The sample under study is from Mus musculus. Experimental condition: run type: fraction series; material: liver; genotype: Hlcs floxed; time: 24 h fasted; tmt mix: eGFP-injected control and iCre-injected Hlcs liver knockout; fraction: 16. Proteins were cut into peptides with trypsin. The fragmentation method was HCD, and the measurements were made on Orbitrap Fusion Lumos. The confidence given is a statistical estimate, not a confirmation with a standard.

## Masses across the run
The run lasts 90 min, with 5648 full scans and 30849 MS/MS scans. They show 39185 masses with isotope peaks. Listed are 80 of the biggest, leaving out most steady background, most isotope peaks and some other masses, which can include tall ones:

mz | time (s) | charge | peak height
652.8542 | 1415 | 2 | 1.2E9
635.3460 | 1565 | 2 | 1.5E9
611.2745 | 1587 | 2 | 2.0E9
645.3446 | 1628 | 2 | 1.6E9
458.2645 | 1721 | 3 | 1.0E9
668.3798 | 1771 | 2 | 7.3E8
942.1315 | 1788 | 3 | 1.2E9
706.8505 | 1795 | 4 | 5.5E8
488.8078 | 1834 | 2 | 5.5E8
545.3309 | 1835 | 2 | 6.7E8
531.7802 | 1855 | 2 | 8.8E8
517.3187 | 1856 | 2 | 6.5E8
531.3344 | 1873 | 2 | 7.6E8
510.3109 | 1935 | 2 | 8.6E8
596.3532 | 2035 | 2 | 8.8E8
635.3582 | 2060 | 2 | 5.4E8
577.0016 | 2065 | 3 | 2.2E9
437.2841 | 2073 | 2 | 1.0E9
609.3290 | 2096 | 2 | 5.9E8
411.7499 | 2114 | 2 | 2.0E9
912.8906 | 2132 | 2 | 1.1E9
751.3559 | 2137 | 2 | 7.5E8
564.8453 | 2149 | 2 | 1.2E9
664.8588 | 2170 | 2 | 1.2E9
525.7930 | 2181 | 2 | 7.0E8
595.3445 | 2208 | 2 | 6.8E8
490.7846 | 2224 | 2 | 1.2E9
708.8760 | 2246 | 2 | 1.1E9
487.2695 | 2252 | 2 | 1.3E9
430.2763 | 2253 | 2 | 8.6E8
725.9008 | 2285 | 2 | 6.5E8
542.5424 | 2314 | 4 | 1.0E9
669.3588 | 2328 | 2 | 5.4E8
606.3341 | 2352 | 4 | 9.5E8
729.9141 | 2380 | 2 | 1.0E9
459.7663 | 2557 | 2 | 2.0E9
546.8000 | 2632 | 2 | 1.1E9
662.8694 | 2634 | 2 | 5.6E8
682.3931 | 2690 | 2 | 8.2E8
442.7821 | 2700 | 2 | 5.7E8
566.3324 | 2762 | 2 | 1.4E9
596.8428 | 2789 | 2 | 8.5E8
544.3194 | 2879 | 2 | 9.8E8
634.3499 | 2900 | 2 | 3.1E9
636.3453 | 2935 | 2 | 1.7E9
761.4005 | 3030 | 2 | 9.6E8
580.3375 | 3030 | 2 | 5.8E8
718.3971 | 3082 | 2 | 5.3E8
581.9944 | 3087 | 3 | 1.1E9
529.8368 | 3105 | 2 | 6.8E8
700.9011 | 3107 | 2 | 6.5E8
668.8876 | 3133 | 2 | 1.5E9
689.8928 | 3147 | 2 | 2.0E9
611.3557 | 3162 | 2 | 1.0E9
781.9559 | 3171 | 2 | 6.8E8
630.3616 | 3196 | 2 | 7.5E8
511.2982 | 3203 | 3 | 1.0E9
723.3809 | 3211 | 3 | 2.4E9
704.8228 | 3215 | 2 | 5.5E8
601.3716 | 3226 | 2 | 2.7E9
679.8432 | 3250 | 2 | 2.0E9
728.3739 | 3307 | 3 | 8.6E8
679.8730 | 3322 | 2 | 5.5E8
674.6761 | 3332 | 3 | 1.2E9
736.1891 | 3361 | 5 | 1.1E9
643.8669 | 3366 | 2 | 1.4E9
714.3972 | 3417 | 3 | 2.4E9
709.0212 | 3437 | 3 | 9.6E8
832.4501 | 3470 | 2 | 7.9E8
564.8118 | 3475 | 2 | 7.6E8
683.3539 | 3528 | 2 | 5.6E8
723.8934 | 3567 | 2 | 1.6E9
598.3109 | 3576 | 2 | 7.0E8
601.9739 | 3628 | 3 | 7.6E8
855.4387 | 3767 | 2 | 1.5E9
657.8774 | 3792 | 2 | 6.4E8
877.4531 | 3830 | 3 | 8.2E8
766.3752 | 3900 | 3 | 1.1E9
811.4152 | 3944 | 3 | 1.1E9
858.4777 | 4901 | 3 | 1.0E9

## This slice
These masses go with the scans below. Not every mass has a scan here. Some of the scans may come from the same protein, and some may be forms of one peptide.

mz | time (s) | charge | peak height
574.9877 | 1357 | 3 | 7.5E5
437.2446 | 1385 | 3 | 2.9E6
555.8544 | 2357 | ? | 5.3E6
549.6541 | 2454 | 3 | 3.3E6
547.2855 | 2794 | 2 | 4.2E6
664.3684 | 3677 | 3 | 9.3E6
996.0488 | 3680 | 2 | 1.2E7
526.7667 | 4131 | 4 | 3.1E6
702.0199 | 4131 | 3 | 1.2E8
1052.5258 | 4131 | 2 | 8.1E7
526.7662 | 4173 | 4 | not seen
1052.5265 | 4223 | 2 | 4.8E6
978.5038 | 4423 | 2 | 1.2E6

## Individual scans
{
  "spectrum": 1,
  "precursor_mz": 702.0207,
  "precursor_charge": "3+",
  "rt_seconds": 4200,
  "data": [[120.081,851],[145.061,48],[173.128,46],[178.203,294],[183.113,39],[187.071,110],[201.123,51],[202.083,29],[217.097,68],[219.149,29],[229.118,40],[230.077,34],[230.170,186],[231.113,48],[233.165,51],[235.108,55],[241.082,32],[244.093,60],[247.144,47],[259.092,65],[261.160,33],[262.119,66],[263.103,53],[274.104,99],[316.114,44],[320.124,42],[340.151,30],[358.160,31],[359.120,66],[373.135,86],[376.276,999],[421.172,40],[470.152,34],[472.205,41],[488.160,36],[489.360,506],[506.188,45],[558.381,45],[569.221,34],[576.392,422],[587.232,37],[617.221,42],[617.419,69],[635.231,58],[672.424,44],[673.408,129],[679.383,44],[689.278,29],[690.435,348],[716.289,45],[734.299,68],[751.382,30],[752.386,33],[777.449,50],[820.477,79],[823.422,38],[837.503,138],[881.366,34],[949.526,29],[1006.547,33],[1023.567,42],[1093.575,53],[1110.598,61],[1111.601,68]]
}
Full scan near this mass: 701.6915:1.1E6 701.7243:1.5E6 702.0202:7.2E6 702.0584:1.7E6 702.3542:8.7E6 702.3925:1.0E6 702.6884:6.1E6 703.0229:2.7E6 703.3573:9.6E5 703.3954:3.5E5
Peptide: FDGGEEVFLSGEFNSLK[TMT6plex]
How sure: secure, 99%
Peak annotations:
  376.276 y1
  489.360 y2
  576.392 y3
  690.435 y4
  837.503 y5
  1023.567 y7
  1110.598 y8
  263.103 b2
  320.124 b3
  506.188 b5
  635.231 b6
  734.299 b7
  881.366 b8
  558.381 y3-H2O
  672.424 y4-H2O
  673.408 y4-NH3
  820.477 y5-NH3
  949.526 y6-NH3
  1006.547 y7-NH3
  1093.575 y8-NH3
  617.221 b6-H2O
  716.289 b7-H2O
  235.108 a2
  145.061 SG internal
  173.128 LS-CO internal
  183.113 LS-H2O internal
  187.071 GE internal
  201.123 LS internal
  202.083 NS internal
  219.149 VF-CO internal
  229.118 EV internal
  230.077 DGG internal
  233.165 FL-CO internal
  241.082 EE-H2O internal
  244.093 GGE internal
  247.144 VF internal
  259.092 EE internal
  261.160 FL internal
  262.119 FN internal
  274.104 SGE internal
  316.114 GEE internal
  340.151 EEV-H2O internal
  358.160 EEV internal
  359.120 DGGE internal
  373.135 GGEE internal
  421.172 SGEF internal
  120.081 imm(F)
  230.170 cleaved tag
  1111.601 y8 isotope

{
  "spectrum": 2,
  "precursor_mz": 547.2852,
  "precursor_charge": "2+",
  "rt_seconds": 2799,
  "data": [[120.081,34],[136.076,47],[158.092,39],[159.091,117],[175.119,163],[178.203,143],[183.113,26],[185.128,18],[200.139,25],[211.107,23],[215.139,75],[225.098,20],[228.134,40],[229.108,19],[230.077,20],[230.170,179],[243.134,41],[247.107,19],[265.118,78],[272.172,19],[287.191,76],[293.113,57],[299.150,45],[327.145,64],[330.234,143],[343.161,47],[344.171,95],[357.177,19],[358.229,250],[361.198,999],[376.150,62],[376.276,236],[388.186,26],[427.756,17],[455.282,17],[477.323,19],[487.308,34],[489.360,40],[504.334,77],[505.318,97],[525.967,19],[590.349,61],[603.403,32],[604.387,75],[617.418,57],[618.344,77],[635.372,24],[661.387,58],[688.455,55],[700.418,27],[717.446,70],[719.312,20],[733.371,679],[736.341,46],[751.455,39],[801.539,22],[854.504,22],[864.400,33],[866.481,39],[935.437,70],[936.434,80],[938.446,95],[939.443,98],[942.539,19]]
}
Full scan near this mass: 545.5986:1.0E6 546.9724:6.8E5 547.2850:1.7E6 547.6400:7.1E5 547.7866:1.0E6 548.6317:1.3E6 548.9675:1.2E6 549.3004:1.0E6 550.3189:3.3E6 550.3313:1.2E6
Peptide: [TMT6plex]-GAPYDWR
How sure: secure, 99%
Peak annotations:
  175.119 y1
  361.198 y2
  736.341 y5
  287.191 b1
  358.229 b2
  455.282 b3
  618.344 b4
  733.371 b5
  158.092 y1-NH3
  344.171 y2-NH3
  719.312 y5-NH3
  330.234 a2
  590.349 a4
  376.150 PYD internal
  136.076 imm(Y)
  159.091 imm(W)
  230.170 cleaved tag

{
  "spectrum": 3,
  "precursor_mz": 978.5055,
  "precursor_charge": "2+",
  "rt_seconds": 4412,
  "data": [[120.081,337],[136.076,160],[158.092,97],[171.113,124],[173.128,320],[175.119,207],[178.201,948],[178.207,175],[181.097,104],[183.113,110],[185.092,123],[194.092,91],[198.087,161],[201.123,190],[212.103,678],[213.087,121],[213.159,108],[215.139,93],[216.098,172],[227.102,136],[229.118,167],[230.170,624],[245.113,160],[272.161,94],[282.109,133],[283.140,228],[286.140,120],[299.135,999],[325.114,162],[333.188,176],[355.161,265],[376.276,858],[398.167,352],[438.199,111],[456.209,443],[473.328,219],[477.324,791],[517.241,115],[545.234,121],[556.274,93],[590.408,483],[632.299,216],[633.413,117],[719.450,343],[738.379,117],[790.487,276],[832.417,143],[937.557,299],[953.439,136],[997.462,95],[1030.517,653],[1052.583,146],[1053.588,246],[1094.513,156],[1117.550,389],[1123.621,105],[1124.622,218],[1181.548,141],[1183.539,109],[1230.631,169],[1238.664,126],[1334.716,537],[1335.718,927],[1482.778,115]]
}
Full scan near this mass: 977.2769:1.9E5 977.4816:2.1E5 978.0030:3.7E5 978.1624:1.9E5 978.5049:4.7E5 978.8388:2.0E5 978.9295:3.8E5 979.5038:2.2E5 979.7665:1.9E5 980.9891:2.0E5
Peptide: unassigned

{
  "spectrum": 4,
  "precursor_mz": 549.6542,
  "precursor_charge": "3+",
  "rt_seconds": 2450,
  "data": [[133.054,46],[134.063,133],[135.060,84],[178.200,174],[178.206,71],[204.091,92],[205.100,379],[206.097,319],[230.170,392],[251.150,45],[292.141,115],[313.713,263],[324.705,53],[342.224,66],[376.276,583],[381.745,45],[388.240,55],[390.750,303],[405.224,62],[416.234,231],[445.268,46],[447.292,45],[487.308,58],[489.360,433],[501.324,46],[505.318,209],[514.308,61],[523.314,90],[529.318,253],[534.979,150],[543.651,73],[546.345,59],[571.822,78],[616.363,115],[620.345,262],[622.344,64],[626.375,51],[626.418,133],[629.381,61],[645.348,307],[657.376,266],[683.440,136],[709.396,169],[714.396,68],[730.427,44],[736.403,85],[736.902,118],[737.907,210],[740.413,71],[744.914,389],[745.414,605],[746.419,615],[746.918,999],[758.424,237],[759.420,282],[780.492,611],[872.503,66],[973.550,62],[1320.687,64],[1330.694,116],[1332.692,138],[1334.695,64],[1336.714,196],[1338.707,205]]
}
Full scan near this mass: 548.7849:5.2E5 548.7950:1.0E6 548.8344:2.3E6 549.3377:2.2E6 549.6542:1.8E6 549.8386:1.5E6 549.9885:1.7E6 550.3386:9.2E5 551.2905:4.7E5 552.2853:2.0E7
Peptide: [TMT6plex]-GELQTIRDEK[TMT6plex]
How sure: secure, 99%
Peak annotations:
  376.276 y1
  505.318 y2
  620.345 y3
  445.268 y5^2
  616.363 y8^2
  416.234 b2
  529.318 b3
  657.376 b4
  758.424 b5
  514.308 b7^2
  571.822 b8^2
  487.308 y2-H2O
  759.420 y4-NH3
  872.503 y5-NH3
  973.550 y6-NH3
  740.413 b5-H2O
  388.240 a2
  501.324 a3
  629.381 a4
  730.427 a5
  543.651 p-H2O^3
  230.170 cleaved tag

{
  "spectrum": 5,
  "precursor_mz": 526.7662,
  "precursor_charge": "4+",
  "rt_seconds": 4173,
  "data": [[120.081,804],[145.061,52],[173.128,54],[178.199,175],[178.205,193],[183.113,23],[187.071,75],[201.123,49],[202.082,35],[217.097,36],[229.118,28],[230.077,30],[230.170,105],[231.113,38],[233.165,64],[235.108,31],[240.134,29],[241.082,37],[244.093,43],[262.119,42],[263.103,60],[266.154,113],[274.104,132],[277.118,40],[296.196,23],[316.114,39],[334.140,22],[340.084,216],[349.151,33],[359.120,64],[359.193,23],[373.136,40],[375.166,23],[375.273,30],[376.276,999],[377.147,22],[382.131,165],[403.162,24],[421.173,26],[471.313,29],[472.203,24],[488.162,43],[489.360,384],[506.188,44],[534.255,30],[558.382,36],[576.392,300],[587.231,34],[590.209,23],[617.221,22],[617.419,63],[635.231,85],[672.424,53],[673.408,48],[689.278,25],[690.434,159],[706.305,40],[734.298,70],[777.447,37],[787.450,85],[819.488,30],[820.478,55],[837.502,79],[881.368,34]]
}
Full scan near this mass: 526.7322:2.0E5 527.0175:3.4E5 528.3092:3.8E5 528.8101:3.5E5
Same neutral mass as scan 1, at another charge and at about the same time. Shared peaks include scan 1's b6, b7, b8, y1, y2, y3, y4 and y5.
Peptide: FDGGEEVFLSGEFNSLK[TMT6plex]
How sure: secure, 99%
Peak annotations:
  376.276 y1
  489.360 y2
  576.392 y3
  690.434 y4
  837.502 y5
  263.103 b2
  377.147 b4
  506.188 b5
  635.231 b6
  734.298 b7
  881.368 b8
  558.382 y3-H2O
  672.424 y4-H2O
  673.408 y4-NH3
  819.488 y5-H2O
  820.478 y5-NH3
  617.221 b6-H2O
  235.108 a2
  349.151 a4
  706.305 a7
  145.061 SG internal
  173.128 LS-CO internal
  183.113 LS-H2O internal
  187.071 GE internal
  201.123 LS internal
  202.082 NS internal
  229.118 EV internal
  230.077 DGG internal
  244.093 GGE internal
  262.119 FN internal
  274.104 SGE internal
  277.118 EF internal
  316.114 GEE internal
  334.140 GEF internal
  359.120 DGGE internal
  373.136 GGEE internal
  421.173 SGEF internal
  120.081 imm(F)
  230.170 cleaved tag

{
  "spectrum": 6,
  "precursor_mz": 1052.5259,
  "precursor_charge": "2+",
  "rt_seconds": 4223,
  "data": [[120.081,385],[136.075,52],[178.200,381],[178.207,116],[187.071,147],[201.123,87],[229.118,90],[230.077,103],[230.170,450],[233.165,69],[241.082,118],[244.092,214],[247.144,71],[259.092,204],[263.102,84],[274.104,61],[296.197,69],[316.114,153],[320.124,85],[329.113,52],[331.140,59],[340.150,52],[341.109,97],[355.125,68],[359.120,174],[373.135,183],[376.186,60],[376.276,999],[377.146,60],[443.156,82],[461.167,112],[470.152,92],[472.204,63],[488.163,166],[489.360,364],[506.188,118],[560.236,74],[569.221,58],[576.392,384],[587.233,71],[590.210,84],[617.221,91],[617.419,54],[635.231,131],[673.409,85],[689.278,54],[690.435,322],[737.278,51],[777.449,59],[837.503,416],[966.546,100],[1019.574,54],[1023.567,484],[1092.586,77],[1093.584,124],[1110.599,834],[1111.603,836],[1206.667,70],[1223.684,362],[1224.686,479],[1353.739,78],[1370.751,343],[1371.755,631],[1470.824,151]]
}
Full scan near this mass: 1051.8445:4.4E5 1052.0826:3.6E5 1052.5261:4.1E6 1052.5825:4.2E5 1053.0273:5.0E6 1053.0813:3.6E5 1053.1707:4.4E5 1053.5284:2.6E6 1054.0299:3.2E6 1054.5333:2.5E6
Same neutral mass as scan 5, in a different charge state. Recurring here: that scan's b4, b5, b6, y1, y2, y3, y4 and y5.
Peptide: FDGGEEVFLSGEFNSLK[TMT6plex]
How sure: secure, 99%
Peak annotations:
  376.276 y1
  489.360 y2
  576.392 y3
  690.435 y4
  837.503 y5
  966.546 y6
  1023.567 y7
  1110.599 y8
  1223.684 y9
  1370.751 y10
  263.102 b2
  320.124 b3
  377.146 b4
  506.188 b5
  635.231 b6
  673.409 y4-NH3
  1092.586 y8-H2O
  1206.667 y9-NH3
  617.221 b6-H2O
  187.071 GE internal
  201.123 LS internal
  229.118 EV internal
  230.077 DGG internal
  241.082 EE-H2O internal
  244.092 GGE internal
  247.144 VF internal
  259.092 EE internal
  274.104 SGE internal
  316.114 GEE internal
  359.120 DGGE internal
  373.135 GGEE internal
  376.186 EVF internal
  120.081 imm(F)
  230.170 cleaved tag
  1111.603 y8 isotope
  1224.686 y9 isotope

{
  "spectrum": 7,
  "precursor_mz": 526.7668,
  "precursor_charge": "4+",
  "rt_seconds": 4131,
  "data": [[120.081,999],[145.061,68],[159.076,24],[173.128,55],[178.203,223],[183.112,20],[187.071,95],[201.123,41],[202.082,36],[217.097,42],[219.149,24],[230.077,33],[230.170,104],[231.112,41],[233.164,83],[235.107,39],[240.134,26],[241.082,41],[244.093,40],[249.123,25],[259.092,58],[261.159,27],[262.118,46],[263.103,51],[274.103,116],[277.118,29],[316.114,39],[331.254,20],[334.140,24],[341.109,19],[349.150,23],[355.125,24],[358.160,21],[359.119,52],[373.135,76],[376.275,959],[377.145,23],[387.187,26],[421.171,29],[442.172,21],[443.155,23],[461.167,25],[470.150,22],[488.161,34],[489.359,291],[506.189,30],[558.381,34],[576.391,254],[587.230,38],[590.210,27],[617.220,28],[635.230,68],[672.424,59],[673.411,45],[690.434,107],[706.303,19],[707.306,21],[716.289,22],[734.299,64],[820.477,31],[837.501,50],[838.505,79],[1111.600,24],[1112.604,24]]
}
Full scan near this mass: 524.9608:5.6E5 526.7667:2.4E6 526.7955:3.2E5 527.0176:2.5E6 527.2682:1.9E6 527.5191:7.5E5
The same neutral mass as scan 6, in a different charge state, but 2 min earlier. Recurring here: scan 6's b4, b5, b6, y1, y2, y3, y4 and y5.
Peptide: FDGGEEVFLSGEFNSLK[TMT6plex]
How sure: secure, 99%
Peak annotations:
  376.275 y1
  489.359 y2
  576.391 y3
  690.434 y4
  837.501 y5
  263.103 b2
  377.145 b4
  506.189 b5
  635.230 b6
  734.299 b7
  558.381 y3-H2O
  672.424 y4-H2O
  673.411 y4-NH3
  820.477 y5-NH3
  617.220 b6-H2O
  716.289 b7-H2O
  235.107 a2
  349.150 a4
  706.303 a7
  145.061 SG internal
  159.076 GE-CO internal
  173.128 LS-CO internal
  183.112 LS-H2O internal
  187.071 GE internal
  201.123 LS internal
  202.082 NS internal
  230.077 DGG internal
  233.164 FL-CO internal
  241.082 EE-H2O internal
  244.093 GGE internal
  249.123 EF-CO internal
  259.092 EE internal
  261.159 FL internal
  262.118 FN internal
  274.103 SGE internal
  277.118 EF internal
  316.114 GEE internal
  334.140 GEF internal
  358.160 EEV internal
  359.119 DGGE internal
  373.135 GGEE internal
  387.187 LSGE internal
  421.171 SGEF internal
  120.081 imm(F)
  230.170 cleaved tag

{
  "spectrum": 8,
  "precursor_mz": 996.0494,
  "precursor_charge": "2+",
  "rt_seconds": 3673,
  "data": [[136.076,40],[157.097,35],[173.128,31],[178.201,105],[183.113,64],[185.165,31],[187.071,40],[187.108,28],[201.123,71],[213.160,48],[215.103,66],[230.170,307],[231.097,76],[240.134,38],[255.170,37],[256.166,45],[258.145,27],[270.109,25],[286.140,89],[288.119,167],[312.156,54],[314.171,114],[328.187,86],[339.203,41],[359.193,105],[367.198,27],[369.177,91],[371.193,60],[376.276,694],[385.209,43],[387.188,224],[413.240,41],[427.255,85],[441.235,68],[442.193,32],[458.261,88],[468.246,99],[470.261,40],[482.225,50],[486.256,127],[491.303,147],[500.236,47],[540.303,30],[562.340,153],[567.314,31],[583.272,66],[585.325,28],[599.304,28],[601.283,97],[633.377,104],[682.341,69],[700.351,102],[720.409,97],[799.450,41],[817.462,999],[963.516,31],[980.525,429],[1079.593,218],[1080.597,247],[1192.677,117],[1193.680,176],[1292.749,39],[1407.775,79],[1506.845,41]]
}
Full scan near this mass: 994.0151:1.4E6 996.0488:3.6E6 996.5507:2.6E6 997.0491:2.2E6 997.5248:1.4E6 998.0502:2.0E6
Peptide: VTEGVVDVIVYPSAADK[TMT6plex]
How sure: secure, 99%
Peak annotations:
  376.276 y1
  491.303 y2
  562.340 y3
  633.377 y4
  720.409 y5
  817.462 y6
  980.525 y7
  1079.593 y8
  540.303 y8^2
  1192.677 y9
  201.123 b2
  387.188 b4
  486.256 b5
  585.325 b6
  700.351 b7
  799.450 y6-H2O
  183.113 b2-H2O
  312.156 b3-H2O
  369.177 b4-H2O
  468.246 b5-H2O
  567.314 b6-H2O
  682.341 b7-H2O
  173.128 a2
  359.193 a4
  458.261 a5
  157.097 GV internal
  185.165 VI-CO internal
  187.071 EG internal
  187.108 VD-CO internal
  213.160 VI internal
  215.103 VD internal
  231.097 TE internal
  256.166 GVV internal
  270.109 TEG-H2O internal
  286.140 EGV internal
  288.119 TEG internal
  314.171 VVD internal
  328.187 DVI internal
  371.193 GVVD internal
  385.209 EGVV internal
  413.240 VVDV internal
  427.255 VDVI internal
  442.193 PSAAD internal
  136.076 imm(Y)
  230.170 cleaved tag
  1080.597 y8 isotope

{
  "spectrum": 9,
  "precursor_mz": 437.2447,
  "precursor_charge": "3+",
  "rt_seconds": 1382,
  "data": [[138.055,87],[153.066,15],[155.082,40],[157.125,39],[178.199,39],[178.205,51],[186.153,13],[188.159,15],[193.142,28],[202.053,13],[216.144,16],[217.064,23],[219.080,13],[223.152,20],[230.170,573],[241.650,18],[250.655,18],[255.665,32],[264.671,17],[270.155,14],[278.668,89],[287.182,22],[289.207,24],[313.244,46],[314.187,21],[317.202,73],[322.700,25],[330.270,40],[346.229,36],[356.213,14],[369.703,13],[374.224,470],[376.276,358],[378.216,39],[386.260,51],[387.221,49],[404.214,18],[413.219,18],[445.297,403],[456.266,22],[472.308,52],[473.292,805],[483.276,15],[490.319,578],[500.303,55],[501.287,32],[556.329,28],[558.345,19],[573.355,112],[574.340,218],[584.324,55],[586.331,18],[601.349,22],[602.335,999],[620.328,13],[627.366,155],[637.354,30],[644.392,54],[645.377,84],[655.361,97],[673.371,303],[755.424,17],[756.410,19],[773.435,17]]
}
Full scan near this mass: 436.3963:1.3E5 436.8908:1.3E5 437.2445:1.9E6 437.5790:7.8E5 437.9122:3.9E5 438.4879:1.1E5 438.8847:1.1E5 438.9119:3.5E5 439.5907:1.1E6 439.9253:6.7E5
Peptide: [TMT6plex]-SGVEAM[Oxidation]NK[TMT6plex]
How sure: secure, 99%
Peak annotations:
  376.276 y1
  490.319 y2
  637.354 y3
  317.202 b1
  374.224 b2
  473.292 b3
  602.335 b4
  673.371 b5
  472.308 y2-H2O
  573.355 y3-CH4SO
  620.328 y3-NH3
  644.392 y4-CH4SO
  773.435 y5-CH4SO
  356.213 b2-H2O
  584.324 b4-H2O
  655.361 b5-H2O
  756.410 b6-CH4SO
  289.207 a1
  346.229 a2
  445.297 a3
  574.340 a4
  645.377 a5
  219.080 AM[Oxidation] internal
  230.170 cleaved tag

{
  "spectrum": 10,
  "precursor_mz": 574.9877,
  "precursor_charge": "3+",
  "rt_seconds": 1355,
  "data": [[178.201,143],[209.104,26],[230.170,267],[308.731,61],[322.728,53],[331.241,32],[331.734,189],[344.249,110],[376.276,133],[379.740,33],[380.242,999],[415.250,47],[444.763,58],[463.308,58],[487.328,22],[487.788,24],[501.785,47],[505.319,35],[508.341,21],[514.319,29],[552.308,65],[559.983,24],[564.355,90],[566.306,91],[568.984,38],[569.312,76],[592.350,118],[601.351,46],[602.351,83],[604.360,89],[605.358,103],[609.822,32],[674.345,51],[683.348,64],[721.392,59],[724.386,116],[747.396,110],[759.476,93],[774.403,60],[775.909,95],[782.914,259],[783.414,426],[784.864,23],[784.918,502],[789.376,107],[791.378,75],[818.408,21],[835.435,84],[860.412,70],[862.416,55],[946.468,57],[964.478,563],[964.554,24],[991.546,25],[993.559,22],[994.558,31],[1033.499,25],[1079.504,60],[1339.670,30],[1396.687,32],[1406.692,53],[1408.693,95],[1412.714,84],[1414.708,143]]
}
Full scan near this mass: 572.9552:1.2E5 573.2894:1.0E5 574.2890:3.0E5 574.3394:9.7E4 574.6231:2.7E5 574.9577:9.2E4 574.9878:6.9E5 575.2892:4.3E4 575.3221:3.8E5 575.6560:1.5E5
Peptide: [TMT6plex]-GK[TMT6plex]N[Deamidated]ENESEK[TMT6plex]
How sure: secure, 99%
Peak annotations:
  376.276 y1
  505.319 y2
  592.350 y3
  721.392 y4
  835.435 y5
  964.478 y6
  1079.504 y7
  322.728 b2^2
  759.476 b3
  380.242 b3^2
  444.763 b4^2
  501.785 b5^2
  566.306 b6^2
  609.822 b7^2
  674.345 b8^2
  818.408 y5-NH3
  946.468 y6-H2O
  568.984 p-H2O^3
  569.312 p-NH3^3
  230.170 cleaved tag

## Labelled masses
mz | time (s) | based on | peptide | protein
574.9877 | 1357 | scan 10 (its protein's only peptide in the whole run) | [TMT6plex]-GK[TMT6plex]N[Deamidated]ENESEK[TMT6plex] | Eif1a (or a close relative) (rests on one peptide)
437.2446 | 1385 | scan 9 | [TMT6plex]-SGVEAM[Oxidation]NK[TMT6plex] | Decr1
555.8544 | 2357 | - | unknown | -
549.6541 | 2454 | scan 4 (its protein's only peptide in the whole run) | [TMT6plex]-GELQTIRDEK[TMT6plex] | Gcc1 (rests on one peptide)
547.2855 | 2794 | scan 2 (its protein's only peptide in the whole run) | [TMT6plex]-GAPYDWR | Pla2g15 (rests on one peptide)
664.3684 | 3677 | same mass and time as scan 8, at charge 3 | VTEGVVDVIVYPSAADK[TMT6plex] | A1cf
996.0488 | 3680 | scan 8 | VTEGVVDVIVYPSAADK[TMT6plex] | A1cf
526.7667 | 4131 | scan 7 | FDGGEEVFLSGEFNSLK[TMT6plex] | Decr1
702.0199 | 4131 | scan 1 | FDGGEEVFLSGEFNSLK[TMT6plex] | Decr1
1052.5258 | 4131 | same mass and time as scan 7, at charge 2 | FDGGEEVFLSGEFNSLK[TMT6plex] | Decr1
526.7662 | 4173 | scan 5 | FDGGEEVFLSGEFNSLK[TMT6plex] | Decr1
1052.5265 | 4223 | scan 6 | FDGGEEVFLSGEFNSLK[TMT6plex] | Decr1
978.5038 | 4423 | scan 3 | unknown | -

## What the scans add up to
- Scans 1, 5, 6, 7 and 9: 2 peptides of 2,4-dienoyl-CoA reductase [(3E)-enoyl-CoA-producing], mitochondrial (Decr1, Q9CQ62). These scans cover residues 215-222 and 299-315 of its 335 residues.